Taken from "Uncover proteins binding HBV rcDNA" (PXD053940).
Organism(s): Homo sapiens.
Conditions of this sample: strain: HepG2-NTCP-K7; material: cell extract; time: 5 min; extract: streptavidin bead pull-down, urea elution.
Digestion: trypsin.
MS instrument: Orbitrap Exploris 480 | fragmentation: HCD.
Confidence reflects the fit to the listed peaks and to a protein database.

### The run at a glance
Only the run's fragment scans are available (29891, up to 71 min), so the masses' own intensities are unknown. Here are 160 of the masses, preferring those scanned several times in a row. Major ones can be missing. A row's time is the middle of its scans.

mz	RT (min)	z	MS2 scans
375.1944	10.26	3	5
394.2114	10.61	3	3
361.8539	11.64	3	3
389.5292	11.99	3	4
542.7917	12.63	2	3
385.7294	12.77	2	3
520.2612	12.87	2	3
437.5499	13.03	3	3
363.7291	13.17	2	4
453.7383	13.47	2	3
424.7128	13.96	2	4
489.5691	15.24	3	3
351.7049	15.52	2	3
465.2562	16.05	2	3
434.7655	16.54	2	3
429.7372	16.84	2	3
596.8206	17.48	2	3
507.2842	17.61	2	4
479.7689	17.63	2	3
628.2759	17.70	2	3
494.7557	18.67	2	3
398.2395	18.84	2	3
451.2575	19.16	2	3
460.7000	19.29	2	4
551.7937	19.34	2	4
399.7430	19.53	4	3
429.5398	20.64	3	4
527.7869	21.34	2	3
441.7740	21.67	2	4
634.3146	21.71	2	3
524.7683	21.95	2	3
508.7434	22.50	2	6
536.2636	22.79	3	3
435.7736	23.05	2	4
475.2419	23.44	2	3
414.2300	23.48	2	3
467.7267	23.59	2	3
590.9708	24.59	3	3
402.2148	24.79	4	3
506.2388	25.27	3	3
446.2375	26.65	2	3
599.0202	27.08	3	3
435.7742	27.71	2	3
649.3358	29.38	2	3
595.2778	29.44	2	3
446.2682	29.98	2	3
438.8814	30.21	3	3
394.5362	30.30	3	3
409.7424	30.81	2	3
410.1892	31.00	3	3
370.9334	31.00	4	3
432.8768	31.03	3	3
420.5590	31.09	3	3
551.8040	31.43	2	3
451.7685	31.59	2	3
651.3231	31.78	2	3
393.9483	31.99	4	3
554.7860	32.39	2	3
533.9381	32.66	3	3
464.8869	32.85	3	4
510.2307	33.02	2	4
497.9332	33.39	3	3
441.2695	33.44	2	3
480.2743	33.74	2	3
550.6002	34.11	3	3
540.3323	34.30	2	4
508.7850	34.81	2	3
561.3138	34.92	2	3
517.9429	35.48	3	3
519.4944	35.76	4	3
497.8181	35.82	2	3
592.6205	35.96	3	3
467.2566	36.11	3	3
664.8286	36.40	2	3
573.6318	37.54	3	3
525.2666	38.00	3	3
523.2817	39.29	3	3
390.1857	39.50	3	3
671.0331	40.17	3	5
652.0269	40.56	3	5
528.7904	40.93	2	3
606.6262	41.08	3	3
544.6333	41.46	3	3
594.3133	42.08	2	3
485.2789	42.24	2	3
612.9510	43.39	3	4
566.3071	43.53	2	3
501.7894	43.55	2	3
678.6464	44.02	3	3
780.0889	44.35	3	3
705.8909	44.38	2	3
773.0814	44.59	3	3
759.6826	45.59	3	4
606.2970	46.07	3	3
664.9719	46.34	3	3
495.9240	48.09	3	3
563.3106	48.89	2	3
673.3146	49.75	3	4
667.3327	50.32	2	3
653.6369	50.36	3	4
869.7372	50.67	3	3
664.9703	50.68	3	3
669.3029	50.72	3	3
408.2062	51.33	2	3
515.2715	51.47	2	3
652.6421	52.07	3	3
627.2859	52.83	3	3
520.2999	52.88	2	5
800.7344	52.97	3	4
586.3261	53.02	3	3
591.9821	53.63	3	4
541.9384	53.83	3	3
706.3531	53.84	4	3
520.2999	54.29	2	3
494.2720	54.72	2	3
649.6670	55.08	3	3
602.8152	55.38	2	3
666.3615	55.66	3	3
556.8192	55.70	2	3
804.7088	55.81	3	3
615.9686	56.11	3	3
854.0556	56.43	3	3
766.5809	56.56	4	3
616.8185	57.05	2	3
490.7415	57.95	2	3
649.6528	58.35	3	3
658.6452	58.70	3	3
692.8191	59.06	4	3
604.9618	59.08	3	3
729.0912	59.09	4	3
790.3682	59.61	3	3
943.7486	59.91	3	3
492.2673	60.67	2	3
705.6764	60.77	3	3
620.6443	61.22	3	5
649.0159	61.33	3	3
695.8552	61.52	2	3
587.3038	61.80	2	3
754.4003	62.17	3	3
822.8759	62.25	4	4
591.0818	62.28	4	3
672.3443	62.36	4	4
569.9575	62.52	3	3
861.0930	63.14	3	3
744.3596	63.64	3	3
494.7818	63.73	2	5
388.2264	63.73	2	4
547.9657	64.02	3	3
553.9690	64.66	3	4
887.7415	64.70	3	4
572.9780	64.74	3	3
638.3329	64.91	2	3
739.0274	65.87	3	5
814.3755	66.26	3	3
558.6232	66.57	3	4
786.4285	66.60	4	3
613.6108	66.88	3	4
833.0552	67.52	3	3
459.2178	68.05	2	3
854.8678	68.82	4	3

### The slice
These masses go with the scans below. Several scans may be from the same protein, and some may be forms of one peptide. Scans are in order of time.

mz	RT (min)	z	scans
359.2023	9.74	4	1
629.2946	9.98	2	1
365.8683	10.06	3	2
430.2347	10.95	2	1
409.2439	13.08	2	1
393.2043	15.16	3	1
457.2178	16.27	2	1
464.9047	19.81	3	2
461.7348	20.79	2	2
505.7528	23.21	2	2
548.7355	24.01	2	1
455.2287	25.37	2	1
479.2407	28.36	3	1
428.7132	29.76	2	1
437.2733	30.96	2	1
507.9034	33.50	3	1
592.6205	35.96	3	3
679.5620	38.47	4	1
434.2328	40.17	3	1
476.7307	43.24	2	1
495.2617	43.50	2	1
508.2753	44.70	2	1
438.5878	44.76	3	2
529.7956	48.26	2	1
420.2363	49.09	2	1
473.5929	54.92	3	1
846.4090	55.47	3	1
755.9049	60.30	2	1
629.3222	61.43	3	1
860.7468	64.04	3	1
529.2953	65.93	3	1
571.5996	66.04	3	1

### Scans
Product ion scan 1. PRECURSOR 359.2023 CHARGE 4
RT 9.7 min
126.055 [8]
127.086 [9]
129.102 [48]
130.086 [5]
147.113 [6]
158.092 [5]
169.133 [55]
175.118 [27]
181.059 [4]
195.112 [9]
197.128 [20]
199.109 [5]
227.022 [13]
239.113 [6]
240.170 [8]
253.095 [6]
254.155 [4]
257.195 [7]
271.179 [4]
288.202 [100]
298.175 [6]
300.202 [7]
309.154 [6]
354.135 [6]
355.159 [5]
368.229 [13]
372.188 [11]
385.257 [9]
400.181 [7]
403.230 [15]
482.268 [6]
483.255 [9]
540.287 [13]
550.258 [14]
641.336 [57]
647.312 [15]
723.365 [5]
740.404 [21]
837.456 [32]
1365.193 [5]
Annotated peaks: y1 +R at 175.118; y2 +L at 288.202; y3 +D at 403.230; y4 +H at 540.287; y5 +T at 641.336; y6 +V at 740.404; y7 +P at 837.456; b2 +KK at 257.195; b2^2+ at 129.102; b3 +Q at 385.257; y1-NH3 at 158.092; y2-NH3 at 271.179; b2-NH3 at 240.170; b3-NH3 at 368.229; b4-H2O at 482.268; b4-NH3 at 483.255; int. PV-CO at 169.133; int. PP at 195.112; int. PV at 197.128; int. TH at 239.113; int. HD at 253.095; int. PVT at 298.175; int. KQD at 372.188; int. PVTHD at 550.258; int. PPVTHD at 647.312
Peptide call: KKQDPPVTHDLR
Certainty: almost certain, 99%

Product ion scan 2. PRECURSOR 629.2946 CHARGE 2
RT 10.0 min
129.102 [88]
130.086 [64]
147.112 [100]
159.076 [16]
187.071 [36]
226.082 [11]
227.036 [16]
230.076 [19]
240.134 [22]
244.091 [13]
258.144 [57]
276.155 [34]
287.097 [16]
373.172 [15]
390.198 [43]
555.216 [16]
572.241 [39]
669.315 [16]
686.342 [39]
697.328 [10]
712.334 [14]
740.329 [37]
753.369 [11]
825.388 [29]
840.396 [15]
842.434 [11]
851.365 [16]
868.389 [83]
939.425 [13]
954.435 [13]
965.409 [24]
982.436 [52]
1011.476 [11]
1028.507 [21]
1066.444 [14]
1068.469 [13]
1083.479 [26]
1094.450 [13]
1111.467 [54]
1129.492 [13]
Annotated peaks: y1 +K at 147.112; y2 +E at 276.155; y3 +N at 390.198; y6 +PAQ at 686.342; y7 +R at 842.434; y9 +GE at 1028.507; b2 +[+43.0058]-GE at 230.076; b3 +G at 287.097; b5 +ER at 572.241; b7 +PA at 740.329; b8 +Q at 868.389; b9 +N at 982.436; b10 +E at 1111.467; y1-H2O at 129.102; y1-NH3 at 130.086; y2-H2O at 258.144; y3-NH3 at 373.172; y6-NH3 at 669.315; y9-NH3 at 1011.476; b5-NH3 at 555.216; b8-NH3 at 851.365; b9-NH3 at 965.409; b10-NH3 at 1094.450; a7 at 712.334; a8 at 840.396; a9 at 954.435; a10 at 1083.479; int. EG-CO at 159.076; int. EG at 187.071; int. NE-H2O at 226.082; int. NE at 244.091
Peptide call: [+43.0058]-GEGERPAQNEK
Certainty: highly likely, 90%

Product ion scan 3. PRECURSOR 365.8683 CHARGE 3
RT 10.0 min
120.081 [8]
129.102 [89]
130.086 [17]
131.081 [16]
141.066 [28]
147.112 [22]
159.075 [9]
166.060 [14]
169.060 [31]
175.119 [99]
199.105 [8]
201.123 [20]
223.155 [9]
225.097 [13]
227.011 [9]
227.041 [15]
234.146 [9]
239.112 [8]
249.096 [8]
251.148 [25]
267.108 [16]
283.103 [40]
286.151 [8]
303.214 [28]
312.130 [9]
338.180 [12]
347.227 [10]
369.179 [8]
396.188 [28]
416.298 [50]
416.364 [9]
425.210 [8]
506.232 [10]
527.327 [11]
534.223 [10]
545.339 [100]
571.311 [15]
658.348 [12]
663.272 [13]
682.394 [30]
Annotated peaks: y1 +R at 175.119; y2 +K at 303.214; y3 +L at 416.298; y4 +E at 545.339; y5 +H at 682.394; y4-H2O at 527.327; b2-NH3 at 169.060; b3-H2O at 283.103; b4-H2O at 396.188; b6-NH3 at 663.272; int. IH-CO at 223.155; int. HE-CO at 239.112; int. HE-H2O at 249.096; int. IH at 251.148; int. HE at 267.108
Peptide call: QGDIHELKR
Certainty: almost certain, 99%

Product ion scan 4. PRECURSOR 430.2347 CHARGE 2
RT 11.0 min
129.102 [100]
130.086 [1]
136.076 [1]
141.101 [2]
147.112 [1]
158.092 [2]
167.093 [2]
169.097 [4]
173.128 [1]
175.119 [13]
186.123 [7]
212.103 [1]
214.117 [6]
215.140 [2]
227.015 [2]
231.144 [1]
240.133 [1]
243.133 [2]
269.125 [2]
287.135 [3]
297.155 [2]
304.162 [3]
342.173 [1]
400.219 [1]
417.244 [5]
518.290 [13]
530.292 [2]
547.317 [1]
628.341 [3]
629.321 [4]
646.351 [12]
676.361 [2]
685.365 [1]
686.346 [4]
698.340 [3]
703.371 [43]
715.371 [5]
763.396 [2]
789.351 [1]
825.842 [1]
Annotated peaks: y1 +R at 175.119; y2 +E at 304.162; y3 +I at 417.244; y4 +T at 518.290; y5 +Q at 646.351; y6 +G at 703.371; b2 +[+57.0215]-VG at 214.117; b3 +Q at 342.173; y1-NH3 at 158.092; y2-NH3 at 287.135; y3-NH3 at 400.219; y5-H2O at 628.341; y5-NH3 at 629.321; y6-NH3 at 686.346; a1 at 129.102; a2 at 186.123; int. TI at 215.140; int. IE at 243.133
Peptide call: [+57.0215]-VGQTIER
Certainty: highly likely, 85%

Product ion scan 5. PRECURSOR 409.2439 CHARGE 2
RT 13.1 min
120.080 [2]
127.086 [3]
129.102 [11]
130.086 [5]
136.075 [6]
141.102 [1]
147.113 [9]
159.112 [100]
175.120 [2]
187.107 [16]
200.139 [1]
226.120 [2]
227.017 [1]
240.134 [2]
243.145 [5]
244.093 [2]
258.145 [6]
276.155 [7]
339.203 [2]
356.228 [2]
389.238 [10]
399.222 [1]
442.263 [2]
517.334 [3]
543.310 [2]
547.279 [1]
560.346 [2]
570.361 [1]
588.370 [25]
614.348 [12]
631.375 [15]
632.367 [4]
Annotated peaks: y1 +K at 147.113; y2 +E at 276.155; y3 +L at 389.238; y5 +AK[+43.0058] at 631.375; b2 +SV at 187.107; b3 +A at 258.145; y1-H2O at 129.102; y1-NH3 at 130.086; y4-NH3 at 543.310; y5-NH3 at 614.348; b3-H2O at 240.134; a2 at 159.112; int. AK[+43.0058] at 243.145; int. AK[+43.0058]L at 356.228
Peptide call: SVAK[+43.0058]LEK
Certainty: more likely than not, 75%
Close rivals: [+43.0058]-SVAKLEK (less likely, 10%)
The site of the modification is ambiguous.

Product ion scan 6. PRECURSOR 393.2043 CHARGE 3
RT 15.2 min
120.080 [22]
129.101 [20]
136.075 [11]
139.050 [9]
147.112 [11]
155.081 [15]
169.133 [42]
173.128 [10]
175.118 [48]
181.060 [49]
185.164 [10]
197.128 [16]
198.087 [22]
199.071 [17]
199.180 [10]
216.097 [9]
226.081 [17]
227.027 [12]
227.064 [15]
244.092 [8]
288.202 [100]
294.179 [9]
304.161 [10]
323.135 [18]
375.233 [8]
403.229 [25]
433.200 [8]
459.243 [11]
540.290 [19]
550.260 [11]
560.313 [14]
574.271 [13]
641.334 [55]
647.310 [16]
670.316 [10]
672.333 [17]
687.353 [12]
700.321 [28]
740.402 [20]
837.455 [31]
Against scan 1, this peptide measures about 256.19 Da lighter. The peaks in common include scan 1's y1, y2, y3, y4, y5, y6 and y7.
Annotated peaks: y1 +R at 175.118; y2 +L at 288.202; y3 +D at 403.229; y4 +H at 540.290; y5 +T at 641.334; y6 +V at 740.402; y7 +P at 837.455; b2 +QD at 244.092; y8-NH3^2+ at 459.243; b2-H2O at 226.081; b2-NH3 at 227.064; b3-H2O at 323.135; a2 at 216.097; int. PV-CO at 169.133; int. PV at 197.128; int. PPV at 294.179; int. PVTHD at 550.260; int. PPVTHD at 647.310
Peptide call: QDPPVTHDLR
Certainty: almost certain, 99%

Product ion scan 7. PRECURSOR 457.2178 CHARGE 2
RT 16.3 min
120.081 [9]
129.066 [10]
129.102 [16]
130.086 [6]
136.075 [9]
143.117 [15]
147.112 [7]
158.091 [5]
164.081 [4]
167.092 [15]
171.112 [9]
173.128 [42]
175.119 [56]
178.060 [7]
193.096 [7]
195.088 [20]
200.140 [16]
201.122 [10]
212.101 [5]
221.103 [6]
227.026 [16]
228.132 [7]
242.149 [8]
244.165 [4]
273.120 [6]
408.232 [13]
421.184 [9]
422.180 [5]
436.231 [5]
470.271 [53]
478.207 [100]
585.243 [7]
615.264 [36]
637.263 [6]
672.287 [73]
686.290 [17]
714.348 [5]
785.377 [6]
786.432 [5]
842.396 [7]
Annotated peaks: y1 +R at 175.119; y3 +MD at 421.184; y4 +G at 478.207; y5 +H at 615.264; y6 +G at 672.287; y7 +L at 785.377; y8 +G at 842.396; b2 +AG at 129.066; b3 +L at 242.149; b5 +GH at 436.231; y1-NH3 at 158.091; y2-NH3 at 273.120; a5 at 408.232; int. GL-CO at 143.117; int. GH-CO at 167.092; int. GL at 171.112; int. GH at 195.088; int. GLG at 228.132
Peptide call: AGLGHGMDR
Certainty: almost certain, 99%

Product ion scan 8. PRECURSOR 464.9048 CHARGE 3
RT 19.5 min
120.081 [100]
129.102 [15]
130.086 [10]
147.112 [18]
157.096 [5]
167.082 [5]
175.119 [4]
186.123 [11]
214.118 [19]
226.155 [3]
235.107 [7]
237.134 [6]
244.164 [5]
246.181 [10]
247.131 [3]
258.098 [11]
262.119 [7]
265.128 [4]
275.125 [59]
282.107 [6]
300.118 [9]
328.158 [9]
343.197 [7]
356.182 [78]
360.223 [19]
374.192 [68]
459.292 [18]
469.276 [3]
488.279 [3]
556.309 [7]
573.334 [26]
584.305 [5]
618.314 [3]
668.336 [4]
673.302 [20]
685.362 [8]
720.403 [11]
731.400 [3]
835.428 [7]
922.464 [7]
Annotated peaks: y1 +K at 147.112; y2 +V at 246.181; y3 +N at 360.223; y4 +V at 459.292; y5 +N at 573.334; y6 +F at 720.403; y7 +D at 835.428; y8 +S at 922.464; b2 +HH at 275.125; b3 +V at 374.192; b6 +PSD at 673.302; y1-H2O at 129.102; y1-NH3 at 130.086; y3-NH3 at 343.197; y5-NH3 at 556.309; b3-H2O at 356.182; a2 at 247.131; int. NV-CO at 186.123; int. NV at 214.118; int. HV at 237.134; int. FN at 262.119; int. PSD-H2O at 282.107; int. PSD at 300.118; int. NVN at 328.158; imm. F at 120.081
Peptide call: HHVPSDFNVNVK
Certainty: almost certain, 99%

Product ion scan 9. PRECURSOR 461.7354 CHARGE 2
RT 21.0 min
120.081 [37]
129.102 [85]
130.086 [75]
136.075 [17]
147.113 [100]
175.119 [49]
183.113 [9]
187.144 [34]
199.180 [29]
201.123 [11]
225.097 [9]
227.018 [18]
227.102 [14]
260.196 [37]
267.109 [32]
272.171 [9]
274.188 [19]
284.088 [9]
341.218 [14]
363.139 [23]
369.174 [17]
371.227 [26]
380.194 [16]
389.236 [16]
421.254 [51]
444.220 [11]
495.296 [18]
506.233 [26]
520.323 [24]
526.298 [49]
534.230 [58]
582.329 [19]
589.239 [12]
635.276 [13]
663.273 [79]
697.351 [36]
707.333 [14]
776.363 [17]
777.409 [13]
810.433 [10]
Annotated peaks: y1 +K at 147.113; y2 +L at 260.196; y3 +E at 389.236; y4 +H at 526.298; b3 +[-17.0265]-QGD at 284.088; b5 +IH at 534.230; b6 +E at 663.273; b7 +L at 776.363; y1-H2O at 129.102; y1-NH3 at 130.086; y3-H2O at 371.227; a5 at 506.233; a6 at 635.276; int. HE at 267.109; int. IHE at 380.194
Peptide call: [-17.0265]-QGDIHELK
Certainty: almost certain, 99%
Looks chimeric with: LLDSPGPPK (2+), giving y3 at 341.218; y5 at 495.296; y7 at 697.351; b8 at 777.409; y8 at 810.433

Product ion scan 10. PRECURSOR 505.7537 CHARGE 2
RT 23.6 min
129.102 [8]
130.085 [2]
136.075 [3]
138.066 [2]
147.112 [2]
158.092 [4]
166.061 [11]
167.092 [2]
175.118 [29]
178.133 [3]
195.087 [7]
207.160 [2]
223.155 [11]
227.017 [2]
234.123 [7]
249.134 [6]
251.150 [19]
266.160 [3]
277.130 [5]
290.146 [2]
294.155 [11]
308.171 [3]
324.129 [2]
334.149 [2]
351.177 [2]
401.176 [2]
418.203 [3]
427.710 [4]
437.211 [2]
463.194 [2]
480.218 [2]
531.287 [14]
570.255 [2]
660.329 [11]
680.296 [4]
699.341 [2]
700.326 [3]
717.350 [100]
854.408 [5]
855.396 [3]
Annotated peaks: y1 +R at 175.118; y2 +D at 290.146; y3 +Q at 418.203; y4 +L at 531.287; y5 +E at 660.329; y6 +G at 717.350; y7 +H at 854.408; y7^2+ at 427.710; b2 +[+43.0058]-LH at 294.155; b3 +G at 351.177; b4 +E at 480.218; y1-NH3 at 158.092; y3-NH3 at 401.176; y6-H2O at 699.341; y6-NH3 at 700.326; a1 at 129.102; a2 at 266.160; int. HG-CO at 167.092; int. HG at 195.087; int. HGE at 324.129; int. HGEL at 437.211
Peptide call: [+43.0058]-LHGELQDR
Certainty: highly likely, 85%

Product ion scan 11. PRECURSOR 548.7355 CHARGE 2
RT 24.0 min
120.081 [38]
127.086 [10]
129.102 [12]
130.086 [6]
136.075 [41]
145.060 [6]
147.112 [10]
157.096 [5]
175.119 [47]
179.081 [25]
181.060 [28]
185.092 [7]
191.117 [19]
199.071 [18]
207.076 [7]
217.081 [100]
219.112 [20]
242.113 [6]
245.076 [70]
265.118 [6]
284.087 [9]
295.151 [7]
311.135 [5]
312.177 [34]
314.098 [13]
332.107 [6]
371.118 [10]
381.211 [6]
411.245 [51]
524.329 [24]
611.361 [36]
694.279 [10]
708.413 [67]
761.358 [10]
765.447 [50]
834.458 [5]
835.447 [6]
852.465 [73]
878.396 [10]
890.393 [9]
Annotated peaks: y1 +K at 147.112; y3 +SF at 381.211; y6 +NEH at 761.358; y7 +E at 890.393; b1 +[+43.0058]-Y at 207.076; y1-H2O at 129.102; y1-NH3 at 130.086; a1 at 179.081; imm. F at 120.081; imm. Y at 136.075
Peptide call: [+43.0058]-YENEHSFK
Certainty: less likely, 35%

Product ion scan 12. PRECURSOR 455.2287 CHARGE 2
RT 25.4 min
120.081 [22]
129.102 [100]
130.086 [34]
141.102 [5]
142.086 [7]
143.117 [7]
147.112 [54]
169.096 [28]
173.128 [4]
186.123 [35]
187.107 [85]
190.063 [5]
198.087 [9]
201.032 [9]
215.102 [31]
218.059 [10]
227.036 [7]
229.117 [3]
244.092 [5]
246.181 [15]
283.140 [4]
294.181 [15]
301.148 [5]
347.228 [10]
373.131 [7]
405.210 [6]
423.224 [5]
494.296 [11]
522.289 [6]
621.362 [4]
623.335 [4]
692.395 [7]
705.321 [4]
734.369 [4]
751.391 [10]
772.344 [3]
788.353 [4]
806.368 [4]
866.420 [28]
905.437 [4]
Annotated peaks: y1 +K at 147.112; y2 +F at 294.181; y3 +E at 423.224; y4 +V at 522.289; y5 +V at 621.362; y6 +A at 692.395; b2 +GC[+57.0215] at 218.059; y1-H2O at 129.102; y1-NH3 at 130.086; y3-H2O at 405.210; a2 at 190.063; imm. F at 120.081
Peptide call: GC[+57.0215]AVVEFK
Certainty: almost certain, 99%

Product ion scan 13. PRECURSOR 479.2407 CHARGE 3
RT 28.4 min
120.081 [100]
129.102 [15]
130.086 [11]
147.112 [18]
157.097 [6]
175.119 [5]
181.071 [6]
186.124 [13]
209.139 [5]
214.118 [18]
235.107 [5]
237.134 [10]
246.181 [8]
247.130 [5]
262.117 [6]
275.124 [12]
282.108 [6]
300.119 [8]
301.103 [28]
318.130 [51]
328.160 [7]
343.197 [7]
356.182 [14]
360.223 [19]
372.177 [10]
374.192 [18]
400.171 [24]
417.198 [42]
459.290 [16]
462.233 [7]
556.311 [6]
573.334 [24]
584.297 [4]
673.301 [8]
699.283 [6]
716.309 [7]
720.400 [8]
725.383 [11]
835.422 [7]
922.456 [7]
Against scan 8, this peptide measures about 43.01 Da heavier. The peaks in common include that scan's y1, y2, y3, y4, y5, y6, y7 and y8. Moved by the same mass: scan 8's b2 to 318.130, b3 to 417.198, b6 to 716.309.
Annotated peaks: y1 +K at 147.112; y2 +V at 246.181; y3 +N at 360.223; y4 +V at 459.290; y5 +N at 573.334; y6 +F at 720.400; y7 +D at 835.422; y8 +S at 922.456; b1 +[+43.0058]-H at 181.071; b2 +H at 318.130; b3 +V at 417.198; b6 +PSD at 716.309; y1-H2O at 129.102; y1-NH3 at 130.086; y3-NH3 at 343.197; y5-NH3 at 556.311; b2-H2O at 300.119; int. NV-CO at 186.124; int. HV-CO at 209.139; int. NV at 214.118; int. HV at 237.134; int. FN at 262.117; int. NVN at 328.160; imm. F at 120.081
Peptide call: [+43.0058]-HHVPSDFNVNVK
Certainty: more likely than not, 80%

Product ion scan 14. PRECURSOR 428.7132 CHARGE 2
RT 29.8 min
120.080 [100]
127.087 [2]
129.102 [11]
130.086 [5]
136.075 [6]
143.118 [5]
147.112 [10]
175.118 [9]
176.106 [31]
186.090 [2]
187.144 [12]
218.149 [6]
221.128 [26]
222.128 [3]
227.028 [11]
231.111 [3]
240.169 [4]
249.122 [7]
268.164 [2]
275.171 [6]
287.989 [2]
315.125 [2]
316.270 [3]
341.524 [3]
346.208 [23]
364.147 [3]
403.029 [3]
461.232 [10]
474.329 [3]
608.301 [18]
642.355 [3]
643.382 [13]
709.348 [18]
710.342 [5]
Annotated peaks: y1 +K at 147.112; y2 +A at 218.149; y3 +G at 275.171; y4 +A at 346.208; y5 +D at 461.232; y6 +F at 608.301; y7 +T at 709.348; b2 +FT at 249.122; y1-H2O at 129.102; y1-NH3 at 130.086; b2-H2O at 231.111; a2 at 221.128; int. TFD at 364.147; imm. F at 120.080
Peptide call: FTFDAGAK
Certainty: almost certain, 99%

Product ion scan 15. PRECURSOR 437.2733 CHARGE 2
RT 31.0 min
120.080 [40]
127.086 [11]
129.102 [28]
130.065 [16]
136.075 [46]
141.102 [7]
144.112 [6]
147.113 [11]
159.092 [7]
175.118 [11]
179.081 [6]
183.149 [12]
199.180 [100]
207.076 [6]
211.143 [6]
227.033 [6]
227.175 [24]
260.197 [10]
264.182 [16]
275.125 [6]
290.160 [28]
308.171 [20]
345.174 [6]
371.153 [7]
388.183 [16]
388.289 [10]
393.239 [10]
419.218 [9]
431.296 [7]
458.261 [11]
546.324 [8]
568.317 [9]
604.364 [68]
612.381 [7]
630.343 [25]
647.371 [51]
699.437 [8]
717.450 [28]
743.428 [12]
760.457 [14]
Annotated peaks: y1 +K at 147.113; y2 +L at 260.197; y3 +K[+43.0058] at 431.296; y4 +D at 546.324; y5 +T at 647.371; y6 +L at 760.457; b2 +IL at 227.175; y1-H2O at 129.102; y5-NH3 at 630.343; y6-NH3 at 743.428; a2 at 199.180; int. TDK[+43.0058] at 388.183
Peptide call: ILTDK[+43.0058]LK
Certainty: highly likely, 90%

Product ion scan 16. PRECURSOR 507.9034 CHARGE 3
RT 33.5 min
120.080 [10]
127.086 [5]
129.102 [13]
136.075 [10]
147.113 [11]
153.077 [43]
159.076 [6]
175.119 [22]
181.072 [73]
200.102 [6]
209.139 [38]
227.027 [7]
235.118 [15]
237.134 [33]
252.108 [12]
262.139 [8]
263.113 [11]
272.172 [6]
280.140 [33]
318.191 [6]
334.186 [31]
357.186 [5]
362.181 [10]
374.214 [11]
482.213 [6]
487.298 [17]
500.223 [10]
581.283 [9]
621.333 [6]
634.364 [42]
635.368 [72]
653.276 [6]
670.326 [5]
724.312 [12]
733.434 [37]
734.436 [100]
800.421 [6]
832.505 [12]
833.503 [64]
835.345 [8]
Annotated peaks: y1 +K at 147.113; y2 +D at 262.139; y5 +EDF at 653.276; y6 +A at 724.312; b2 +NH at 252.108; b4 +FT at 500.223; b6 +VA at 670.326; y1-H2O at 129.102; y7-NH3 at 835.345; b4-H2O at 482.213; b5-H2O at 581.283; imm. F at 120.080
Peptide call: NHFTVAQAEDFDK
Certainty: highly likely, 90%

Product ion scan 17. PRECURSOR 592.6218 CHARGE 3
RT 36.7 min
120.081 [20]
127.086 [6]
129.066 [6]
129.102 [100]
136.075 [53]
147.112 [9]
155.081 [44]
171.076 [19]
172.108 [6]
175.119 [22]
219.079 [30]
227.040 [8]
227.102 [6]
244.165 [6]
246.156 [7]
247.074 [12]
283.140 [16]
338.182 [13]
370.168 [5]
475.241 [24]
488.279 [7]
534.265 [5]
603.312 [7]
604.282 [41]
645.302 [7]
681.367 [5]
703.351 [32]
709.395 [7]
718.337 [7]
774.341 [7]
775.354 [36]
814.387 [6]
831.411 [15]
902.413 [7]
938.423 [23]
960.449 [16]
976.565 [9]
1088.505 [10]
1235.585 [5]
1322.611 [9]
Annotated peaks: y1 +R at 175.119; y2 +Y at 338.182; y3 +H at 475.241; y4 +E at 604.282; y5 +V at 703.351; y6 +Q at 831.411; y7 +E at 960.449; y8 +Q at 1088.505; y9 +F at 1235.585; y10 +S at 1322.611; b1 +[+43.0058]-K at 172.108; y6-NH3 at 814.387; b3-NH3^2+ at 155.081; int. PGQ at 283.140; int. PGQS at 370.168; int. PGQSFQ at 645.302; imm. F at 120.081; imm. Y at 136.075
Peptide call: [+43.0058]-KPGQSFQEQVEHYR
Certainty: more likely than not, 75%
Close rivals: K[+43.0058]PGQSFQEQVEHYR (less likely, 15%)
The site of the modification is ambiguous.

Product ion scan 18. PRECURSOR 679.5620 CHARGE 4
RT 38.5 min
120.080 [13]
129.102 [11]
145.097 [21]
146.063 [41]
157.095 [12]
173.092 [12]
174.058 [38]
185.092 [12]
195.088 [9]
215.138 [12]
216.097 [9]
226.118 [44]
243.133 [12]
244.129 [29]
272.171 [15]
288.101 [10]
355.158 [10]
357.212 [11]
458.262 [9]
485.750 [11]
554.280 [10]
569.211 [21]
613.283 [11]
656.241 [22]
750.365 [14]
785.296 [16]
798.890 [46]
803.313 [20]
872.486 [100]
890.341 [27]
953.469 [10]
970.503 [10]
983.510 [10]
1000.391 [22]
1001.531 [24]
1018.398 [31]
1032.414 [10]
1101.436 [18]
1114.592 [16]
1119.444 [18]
Annotated peaks: y2 +PR at 272.171; y10 at 970.503; y10^2+ at 485.750; y11^2+ +H at 554.280; y15^2+ at 750.365; y16^2+ +P at 798.890; b1 +[+42.0106]-M at 174.058; b2 +N at 288.101; b5 +SGH at 569.211; b6 +S at 656.241; b7 +F at 803.313; b8 +S at 890.341; b9 +Q at 1018.398; b10 +T at 1119.444; y10-NH3 at 953.469; b7-H2O at 785.296; b9-H2O at 1000.391; b10-H2O at 1101.436; a1 at 146.063; int. PS-CO at 157.095; int. PS at 185.092; int. GH at 195.088; int. SQ at 216.097; imm. F at 120.080
Peptide call: [+42.0106]-MNSGHSFSQTPSASFHGAGGGWGRPR
Certainty: highly likely, 90%

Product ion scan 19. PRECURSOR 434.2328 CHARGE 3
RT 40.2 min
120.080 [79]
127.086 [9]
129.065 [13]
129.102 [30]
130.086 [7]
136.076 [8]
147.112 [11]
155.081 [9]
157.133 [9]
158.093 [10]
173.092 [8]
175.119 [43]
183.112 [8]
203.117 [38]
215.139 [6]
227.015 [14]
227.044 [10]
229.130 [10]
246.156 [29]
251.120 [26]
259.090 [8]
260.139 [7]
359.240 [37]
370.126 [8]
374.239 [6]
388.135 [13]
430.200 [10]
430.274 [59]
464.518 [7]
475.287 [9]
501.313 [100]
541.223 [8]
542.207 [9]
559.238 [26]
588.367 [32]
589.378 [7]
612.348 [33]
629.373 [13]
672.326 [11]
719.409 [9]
Annotated peaks: y1 +R at 175.119; y2 +A at 246.156; y3 +L at 359.240; y4 +A at 430.274; y5 +A at 501.313; y6 +Q at 629.373; b3 +[+43.0058]-KEE at 430.200; b4 +E at 559.238; b5 +L at 672.326; y1-NH3 at 158.093; y2-NH3 at 229.130; y6-NH3 at 612.348; b4-H2O at 541.223; b4-NH3 at 542.207; int. EE at 259.090; int. EEE-H2O at 370.126; int. EEE at 388.135
Peptide call: [+43.0058]-KEEELQAALAR
Certainty: more likely than not, 65%
Close rivals: K[+43.0058]EEELQAALAR (less likely, 15%)
The site of the modification is ambiguous.

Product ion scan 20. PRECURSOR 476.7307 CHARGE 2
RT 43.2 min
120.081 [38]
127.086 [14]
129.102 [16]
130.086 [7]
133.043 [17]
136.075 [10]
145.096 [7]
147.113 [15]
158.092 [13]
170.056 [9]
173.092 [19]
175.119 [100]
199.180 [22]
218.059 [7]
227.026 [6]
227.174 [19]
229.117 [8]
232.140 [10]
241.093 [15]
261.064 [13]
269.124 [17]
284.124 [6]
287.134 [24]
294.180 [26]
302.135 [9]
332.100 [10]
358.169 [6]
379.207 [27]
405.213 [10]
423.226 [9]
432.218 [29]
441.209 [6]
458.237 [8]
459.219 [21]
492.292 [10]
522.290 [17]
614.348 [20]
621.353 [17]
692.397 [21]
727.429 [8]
Compared with scan 12, the neutral mass is about 43.00 Da heavier. The peaks in common include scan 12's y1, y2, y3, y4, y5 and y6. Shifted by that mass: that scan's b2 to 261.064.
Annotated peaks: y1 +K at 147.113; y2 +F at 294.180; y3 +E at 423.226; y4 +V at 522.290; y5 +V at 621.353; y6 +A at 692.397; b2 +[+43.0058]-GC[+57.0215] at 261.064; b3 +A at 332.100; y1-H2O at 129.102; y1-NH3 at 130.086; y3-H2O at 405.213; imm. F at 120.081; imm. C(cam) at 133.043
Peptide call: [+43.0058]-GC[+57.0215]AVVEFK
Certainty: highly likely, 90%

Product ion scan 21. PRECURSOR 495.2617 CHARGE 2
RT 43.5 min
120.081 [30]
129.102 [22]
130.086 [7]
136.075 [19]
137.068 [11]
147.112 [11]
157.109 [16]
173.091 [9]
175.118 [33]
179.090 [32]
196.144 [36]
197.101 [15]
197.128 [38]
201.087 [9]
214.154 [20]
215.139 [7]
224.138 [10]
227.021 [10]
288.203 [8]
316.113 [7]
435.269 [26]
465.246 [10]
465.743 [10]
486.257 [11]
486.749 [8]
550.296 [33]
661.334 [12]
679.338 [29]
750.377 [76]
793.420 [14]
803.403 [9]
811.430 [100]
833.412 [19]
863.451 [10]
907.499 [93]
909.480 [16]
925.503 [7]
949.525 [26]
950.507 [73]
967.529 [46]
Annotated peaks: nothing assigned
Peptide call: no reliable match

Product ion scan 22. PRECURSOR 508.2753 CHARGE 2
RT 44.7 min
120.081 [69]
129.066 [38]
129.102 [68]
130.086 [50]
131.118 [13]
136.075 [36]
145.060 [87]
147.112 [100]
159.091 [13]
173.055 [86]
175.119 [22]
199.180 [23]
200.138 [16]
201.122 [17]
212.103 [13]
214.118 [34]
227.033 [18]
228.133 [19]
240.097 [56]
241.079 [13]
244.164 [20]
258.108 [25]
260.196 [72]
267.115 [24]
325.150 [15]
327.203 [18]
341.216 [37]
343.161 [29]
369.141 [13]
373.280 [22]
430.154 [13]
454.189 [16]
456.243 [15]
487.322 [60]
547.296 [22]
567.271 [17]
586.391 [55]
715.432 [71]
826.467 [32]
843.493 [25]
Annotated peaks: y1 +K at 147.112; y2 +L at 260.196; y3 +I at 373.280; y4 +N at 487.322; y4^2+ at 244.164; y5 +V at 586.391; y6 +E at 715.432; y7 +Q at 843.493; b1 +[+43.0058]-E at 173.055; b3 +QE at 430.154; y1-H2O at 129.102; y1-NH3 at 130.086; y7-NH3 at 826.467; a1 at 145.060; int. NI-CO at 200.138; int. VN at 214.118; int. NI at 228.133; int. QE-H2O at 240.097; int. QE at 258.108; int. EVN-H2O at 325.150; int. VNI at 327.203; int. NIL at 341.216; int. EVN at 343.161; int. EVNI at 456.243
Peptide call: [+43.0058]-EQEVNILK
Certainty: highly likely, 90%

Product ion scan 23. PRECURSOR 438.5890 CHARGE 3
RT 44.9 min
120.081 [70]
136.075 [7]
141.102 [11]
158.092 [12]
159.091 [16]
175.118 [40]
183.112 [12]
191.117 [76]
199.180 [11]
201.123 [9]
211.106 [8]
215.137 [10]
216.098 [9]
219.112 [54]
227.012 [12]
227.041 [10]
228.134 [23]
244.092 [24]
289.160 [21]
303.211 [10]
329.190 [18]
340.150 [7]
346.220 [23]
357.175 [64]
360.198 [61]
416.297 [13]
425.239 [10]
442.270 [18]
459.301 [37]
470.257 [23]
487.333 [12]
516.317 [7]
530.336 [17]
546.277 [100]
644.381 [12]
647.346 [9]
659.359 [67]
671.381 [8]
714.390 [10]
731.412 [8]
Annotated peaks: y1 +R at 175.118; y2 +K[+43.0058] at 346.220; y3 +L at 459.301; y4 +A at 530.336; y5 +N at 644.381; y6 +S at 731.412; b2 +IN at 228.134; b3 +E at 357.175; b4 +I at 470.257; y1-NH3 at 158.092; y2-NH3 at 329.190; y6-NH3 at 714.390; b2-NH3 at 211.106; b3-NH3 at 340.150
Peptide call: INEILSNALK[+43.0058]R
Certainty: highly likely, 90%

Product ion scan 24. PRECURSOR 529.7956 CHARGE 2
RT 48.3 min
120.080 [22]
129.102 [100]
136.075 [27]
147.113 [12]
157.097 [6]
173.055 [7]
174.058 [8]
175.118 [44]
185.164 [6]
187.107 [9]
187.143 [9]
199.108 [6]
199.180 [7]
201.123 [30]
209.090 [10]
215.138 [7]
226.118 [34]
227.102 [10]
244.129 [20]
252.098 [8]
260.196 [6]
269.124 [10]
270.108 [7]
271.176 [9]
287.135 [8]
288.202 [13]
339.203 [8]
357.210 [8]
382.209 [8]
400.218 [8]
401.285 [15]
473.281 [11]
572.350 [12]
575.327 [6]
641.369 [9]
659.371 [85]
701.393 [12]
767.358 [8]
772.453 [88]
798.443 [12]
Annotated peaks: y1 +R at 175.118; y2 +L at 288.202; y3 +I at 401.285; y5 +EE at 659.371; y6 +L at 772.453; b2 +[+43.0058]-DK at 287.135; b3 +L at 400.218; y2-NH3 at 271.176; b2-H2O at 269.124; b2-NH3 at 270.108; b3-H2O at 382.209
Peptide call: [+43.0058]-DKLEEILR
Certainty: more likely than not, 80%

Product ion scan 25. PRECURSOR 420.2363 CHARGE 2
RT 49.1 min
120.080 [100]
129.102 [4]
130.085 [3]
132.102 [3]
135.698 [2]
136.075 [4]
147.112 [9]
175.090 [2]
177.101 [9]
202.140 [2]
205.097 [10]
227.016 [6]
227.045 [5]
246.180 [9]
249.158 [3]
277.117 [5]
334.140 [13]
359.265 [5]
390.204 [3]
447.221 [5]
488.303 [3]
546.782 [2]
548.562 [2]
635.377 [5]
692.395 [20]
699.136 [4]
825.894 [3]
Annotated peaks: y1 +K at 147.112; y2 +V at 246.180; y3 +L at 359.265; y4 +E at 488.303; y5 +F at 635.377; y6 +G at 692.395; b2 +FG at 205.097; y1-H2O at 129.102; y1-NH3 at 130.085; a2 at 177.101; int. FE at 277.117; int. GFE at 334.140; int. FEL at 390.204; int. GFEL at 447.221; imm. F at 120.080
Peptide call: FGFELVK
Certainty: almost certain, 99%

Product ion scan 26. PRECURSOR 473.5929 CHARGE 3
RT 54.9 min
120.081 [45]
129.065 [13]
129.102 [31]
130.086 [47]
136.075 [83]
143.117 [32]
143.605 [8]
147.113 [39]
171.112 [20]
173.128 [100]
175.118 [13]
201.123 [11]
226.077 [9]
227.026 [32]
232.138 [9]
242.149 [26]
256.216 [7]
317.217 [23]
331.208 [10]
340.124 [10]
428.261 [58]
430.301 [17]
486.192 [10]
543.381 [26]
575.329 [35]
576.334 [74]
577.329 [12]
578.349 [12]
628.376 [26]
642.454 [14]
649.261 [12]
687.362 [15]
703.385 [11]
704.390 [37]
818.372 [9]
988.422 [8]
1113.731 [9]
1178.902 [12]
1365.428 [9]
Annotated peaks: y1 +K at 147.113; y3 +GI at 317.217; y4 +L at 430.301; y5 +L at 543.381; y6 +V at 642.454; b4 at 486.192; b5 +Y at 649.261; y1-H2O at 129.102; y1-NH3 at 130.086; b3-NH3 at 340.124; imm. Y at 136.075
Peptide call: QNNEYQVLLGIK
Certainty: almost certain, 99%

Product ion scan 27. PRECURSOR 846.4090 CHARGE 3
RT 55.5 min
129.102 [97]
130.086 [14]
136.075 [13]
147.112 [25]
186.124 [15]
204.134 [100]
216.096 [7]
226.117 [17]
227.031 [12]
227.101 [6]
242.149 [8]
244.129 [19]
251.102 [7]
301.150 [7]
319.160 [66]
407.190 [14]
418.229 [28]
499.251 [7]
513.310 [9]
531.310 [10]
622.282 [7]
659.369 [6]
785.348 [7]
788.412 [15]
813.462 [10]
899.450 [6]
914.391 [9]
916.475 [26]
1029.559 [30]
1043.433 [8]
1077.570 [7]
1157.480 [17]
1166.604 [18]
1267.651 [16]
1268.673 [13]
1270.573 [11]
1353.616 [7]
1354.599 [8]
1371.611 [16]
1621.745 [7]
Annotated peaks: y1 +K at 147.112; y2 +G at 204.134; y3 +D at 319.160; y4 +V at 418.229; y5 +I at 531.310; y6 +Q at 659.369; y7 +E at 788.412; y8 +Q at 916.475; y9 +L at 1029.559; y10 +H at 1166.604; y11 +T at 1267.651; b2 +KD at 244.129; b3 +Y at 407.190; b5 +SQ at 622.282; b6 +Y at 785.348; b7 +E at 914.391; b8 +E at 1043.433; b9 +N at 1157.480; b10 +I at 1270.573; b11 +T at 1371.611; b13 +HL at 1621.745; y1-H2O at 129.102; y1-NH3 at 130.086; y2-H2O at 186.124; y3-H2O at 301.150; y5-H2O at 513.310; y8-NH3 at 899.450; b2-H2O at 226.117; b2-NH3 at 227.101; b11-H2O at 1353.616; b11-NH3 at 1354.599; int. SQ at 216.096; int. LQ at 242.149; int. YS at 251.102; int. LQEQ at 499.251; imm. Y at 136.075
Peptide call: KDYSQYEENITHLQEQIVDGK
Certainty: almost certain, 99%

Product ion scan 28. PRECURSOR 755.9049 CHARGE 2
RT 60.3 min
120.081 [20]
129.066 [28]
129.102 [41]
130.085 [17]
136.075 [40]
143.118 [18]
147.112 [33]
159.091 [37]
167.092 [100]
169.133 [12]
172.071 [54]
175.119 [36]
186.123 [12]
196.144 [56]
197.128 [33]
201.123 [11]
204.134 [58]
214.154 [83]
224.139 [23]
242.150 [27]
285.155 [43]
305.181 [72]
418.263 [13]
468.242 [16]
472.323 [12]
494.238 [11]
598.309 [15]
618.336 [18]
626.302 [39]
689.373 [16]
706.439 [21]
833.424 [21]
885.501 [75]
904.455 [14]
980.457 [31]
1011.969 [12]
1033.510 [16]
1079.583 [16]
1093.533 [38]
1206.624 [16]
Annotated peaks: nothing assigned
Peptide call: unidentified

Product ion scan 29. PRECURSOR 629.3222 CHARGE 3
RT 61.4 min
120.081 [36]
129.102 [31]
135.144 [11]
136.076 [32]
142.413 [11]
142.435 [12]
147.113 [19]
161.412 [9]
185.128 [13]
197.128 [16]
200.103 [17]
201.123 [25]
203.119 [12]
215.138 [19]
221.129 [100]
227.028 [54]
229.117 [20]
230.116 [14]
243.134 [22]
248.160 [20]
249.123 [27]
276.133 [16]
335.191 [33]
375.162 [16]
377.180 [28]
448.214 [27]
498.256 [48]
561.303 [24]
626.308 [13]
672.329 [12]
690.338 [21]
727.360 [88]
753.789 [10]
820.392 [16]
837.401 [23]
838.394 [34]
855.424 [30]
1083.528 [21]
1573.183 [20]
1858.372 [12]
Annotated peaks: y1 +K at 147.113; y2 +T at 248.160; y3 +S at 335.191; y4 +Y at 498.256; y5 +Q at 626.308; y6 +T at 727.360; y7 +Q at 855.424; y9 +DL at 1083.528; b2 +TF at 249.123; b3 +Q at 377.180; b4 +A at 448.214; b5 +L at 561.303; b6 +E at 690.338; y1-H2O at 129.102; y7-H2O at 837.401; y7-NH3 at 838.394; b6-H2O at 672.329; a2 at 221.129; int. AL at 185.128; int. QA at 200.103; int. ID-CO at 201.123; int. LE-CO at 215.138; int. ID at 229.117; int. LE at 243.134; int. FQ at 276.133; imm. F at 120.081; imm. Y at 136.076
Peptide call: TFQALEIDLQTQYSTK
Certainty: almost certain, 99%

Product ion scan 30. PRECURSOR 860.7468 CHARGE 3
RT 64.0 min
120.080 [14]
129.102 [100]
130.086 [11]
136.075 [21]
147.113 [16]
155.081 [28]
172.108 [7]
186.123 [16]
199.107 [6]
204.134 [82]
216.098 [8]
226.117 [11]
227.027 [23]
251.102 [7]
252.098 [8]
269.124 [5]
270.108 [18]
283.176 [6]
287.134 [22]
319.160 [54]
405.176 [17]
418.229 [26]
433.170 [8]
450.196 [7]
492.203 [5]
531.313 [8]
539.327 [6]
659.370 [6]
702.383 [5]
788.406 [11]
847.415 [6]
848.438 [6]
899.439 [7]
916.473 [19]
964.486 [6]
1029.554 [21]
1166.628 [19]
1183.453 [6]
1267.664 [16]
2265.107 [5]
Against scan 27, this peptide measures about 43.01 Da heavier. Shared peaks include scan 27's y3, y4, y5, y6, y7, y8, y9 and y11. Shifted by that mass: that scan's b2 to 287.134, b3 to 450.196.
Annotated peaks: y1 +K at 147.113; y2 +G at 204.134; y3 +D at 319.160; y4 +V at 418.229; y5 +I at 531.313; y6 +Q at 659.370; y7 +E at 788.406; y8 +Q at 916.473; y9 +L at 1029.554; y11 +TH at 1267.664; b1 +[+43.0058]-K at 172.108; b2 +D at 287.134; b3 +Y at 450.196; y1-H2O at 129.102; y1-NH3 at 130.086; y2-H2O at 186.123; y8-NH3 at 899.439; b2-H2O at 269.124; b2-NH3 at 270.108; b3-NH3 at 433.170; b9-NH3 at 1183.453; int. SQ at 216.098; int. YS at 251.102; imm. Y at 136.075
Peptide call: [+43.0058]-KDYSQYEENITHLQEQIVDGK
Certainty: highly likely, 90%

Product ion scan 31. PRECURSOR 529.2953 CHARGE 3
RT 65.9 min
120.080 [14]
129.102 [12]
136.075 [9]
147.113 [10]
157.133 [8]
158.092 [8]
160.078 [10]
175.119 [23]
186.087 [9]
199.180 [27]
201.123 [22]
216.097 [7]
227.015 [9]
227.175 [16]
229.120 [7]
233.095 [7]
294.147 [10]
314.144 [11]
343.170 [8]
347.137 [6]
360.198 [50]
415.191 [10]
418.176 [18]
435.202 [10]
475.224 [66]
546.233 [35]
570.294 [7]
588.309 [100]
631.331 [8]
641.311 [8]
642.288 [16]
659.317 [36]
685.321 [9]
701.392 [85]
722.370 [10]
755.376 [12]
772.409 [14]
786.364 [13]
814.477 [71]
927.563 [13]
Annotated peaks: y1 +R at 175.119; y3 +NA at 360.198; y4 +D at 475.224; y5 +I at 588.309; y6 +L at 701.392; y7 +L at 814.477; y8 +I at 927.563; b2 +MT at 233.095; b3 +N at 347.137; b4 +A at 418.176; b5 +Q at 546.233; b6 +I at 659.317; y1-NH3 at 158.092; y3-NH3 at 343.170; y5-H2O at 570.294; b6-H2O at 641.311; b6-NH3 at 642.288; b7-NH3 at 755.376; int. NA at 186.087; int. II-CO at 199.180; int. ID-CO at 201.123; int. TN at 216.097; int. II at 227.175; int. ID at 229.120; int. NAQ at 314.144; int. TNAQ at 415.191
Peptide call: MTNAQIILLIDNAR
Certainty: almost certain, 99%

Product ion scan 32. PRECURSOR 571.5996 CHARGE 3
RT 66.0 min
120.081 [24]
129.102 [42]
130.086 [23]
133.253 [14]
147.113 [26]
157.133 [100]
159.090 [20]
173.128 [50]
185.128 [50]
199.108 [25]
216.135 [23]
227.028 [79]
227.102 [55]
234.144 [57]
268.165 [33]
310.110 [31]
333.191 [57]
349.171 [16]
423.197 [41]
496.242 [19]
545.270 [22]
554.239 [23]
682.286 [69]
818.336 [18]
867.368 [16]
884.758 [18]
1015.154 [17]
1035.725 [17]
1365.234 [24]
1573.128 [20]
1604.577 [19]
Annotated peaks: y1 +K at 147.113; y2 +W at 333.191; y4 +PD at 545.270; b2 +[+43.0058]-EH at 310.110; b3 +I at 423.197; b4 +M at 554.239; b5 +Q at 682.286; y1-H2O at 129.102; y1-NH3 at 130.086; imm. W at 159.090
Peptide call: [+43.0058]-EHIMQMLQNPDWK
Certainty: highly likely, 85%

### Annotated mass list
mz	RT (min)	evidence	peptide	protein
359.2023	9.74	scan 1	KKQDPPVTHDLR	DNAJB1
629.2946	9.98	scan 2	[+43.0058]-GEGERPAQNEK	HNRNPM
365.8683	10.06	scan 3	QGDIHELKR	KRT23 (or a close relative), a contaminant
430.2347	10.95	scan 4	[+57.0215]-VGQTIER	HNRNPM
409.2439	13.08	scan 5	SVAK[+43.0058]LEK (site uncertain)	TPM3 (or a close relative)
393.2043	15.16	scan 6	QDPPVTHDLR	DNAJB1
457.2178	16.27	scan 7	AGLGHGMDR	HNRNPM
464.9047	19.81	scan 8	HHVPSDFNVNVK	KRT23 (or a close relative), a contaminant
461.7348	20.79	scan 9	[-17.0265]-QGDIHELK	KRT23 (or a close relative), a contaminant
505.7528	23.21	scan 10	[+43.0058]-LHGELQDR	DDX21
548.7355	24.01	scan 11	[+43.0058]-YENEHSFK (only a guess)	KRT23 (or a close relative), a contaminant, if the peptide is right
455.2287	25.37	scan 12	GC[+57.0215]AVVEFK	HNRNPM
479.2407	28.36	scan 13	[+43.0058]-HHVPSDFNVNVK (uncertain)	KRT23 (or a close relative), a contaminant, if the peptide is right
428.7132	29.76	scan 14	FTFDAGAK	CLP1
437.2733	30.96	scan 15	ILTDK[+43.0058]LK	TPM3
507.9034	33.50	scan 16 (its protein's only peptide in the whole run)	NHFTVAQAEDFDK	SULT2A1 (rests on one peptide)
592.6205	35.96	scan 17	[+43.0058]-KPGQSFQEQVEHYR (site uncertain)	U2SURP
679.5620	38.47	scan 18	[+42.0106]-MNSGHSFSQTPSASFHGAGGGWGRPR	KRT23 (or a close relative), a contaminant
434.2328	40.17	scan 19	[+43.0058]-KEEELQAALAR (uncertain)	MYH9 (or a close relative), if the peptide is right
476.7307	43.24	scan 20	[+43.0058]-GC[+57.0215]AVVEFK	HNRNPM
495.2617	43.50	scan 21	unlabelled	-
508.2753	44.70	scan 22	[+43.0058]-EQEVNILK	MYH9
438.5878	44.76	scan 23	INEILSNALK[+43.0058]R	HNRNPM
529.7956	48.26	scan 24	[+43.0058]-DKLEEILR (uncertain)	U2SURP (or a close relative), if the peptide is right
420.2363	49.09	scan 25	FGFELVK	RRP12
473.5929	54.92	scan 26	QNNEYQVLLGIK	KRT23 (or a close relative), a contaminant
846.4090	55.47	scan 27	KDYSQYEENITHLQEQIVDGK	KRT23 (or a close relative), a contaminant
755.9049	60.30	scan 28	unlabelled	-
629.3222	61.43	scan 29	TFQALEIDLQTQYSTK	KRT23 (or a close relative), a contaminant
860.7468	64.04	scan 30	[+43.0058]-KDYSQYEENITHLQEQIVDGK	KRT23 (or a close relative), a contaminant
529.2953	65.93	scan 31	MTNAQIILLIDNAR	KRT23 (or a close relative), a contaminant
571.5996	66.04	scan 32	[+43.0058]-EHIMQMLQNPDWK	IPO5

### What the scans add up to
- Scans 1 and 6: 2 peptides of DnaJ homolog subfamily B member 1 (DNAJB1, P25685). These scans cover residues 158-169 of its 340 residues.
- Scans 2, 4, 7, 12, 20 and 23: 5 peptides of Heterogeneous nuclear ribonucleoprotein M (HNRNPM, P52272). These scans cover residues 38-48, 113-120, 372-382, 421-429 and 504-510 of its 730 residues.
- Scans 3, 8, 9, 18, 26, 27, 29, 30 and 31: 8 peptides of Keratin, type I cytoskeletal 23 (KRT23, Q9C075), a common contaminant. These scans cover residues 1-26, 117-151, 217-228, 284-308 and 350-361 of its 422 residues. Scans 11 and 13 may belong here too.
- Scans 5 and 15: 2 peptides of Tropomyosin alpha-3 chain (TPM3, P06753). These scans cover residues 228-234 and 246-252 of its 285 residues. 1 of the peptides could also come from a close relative.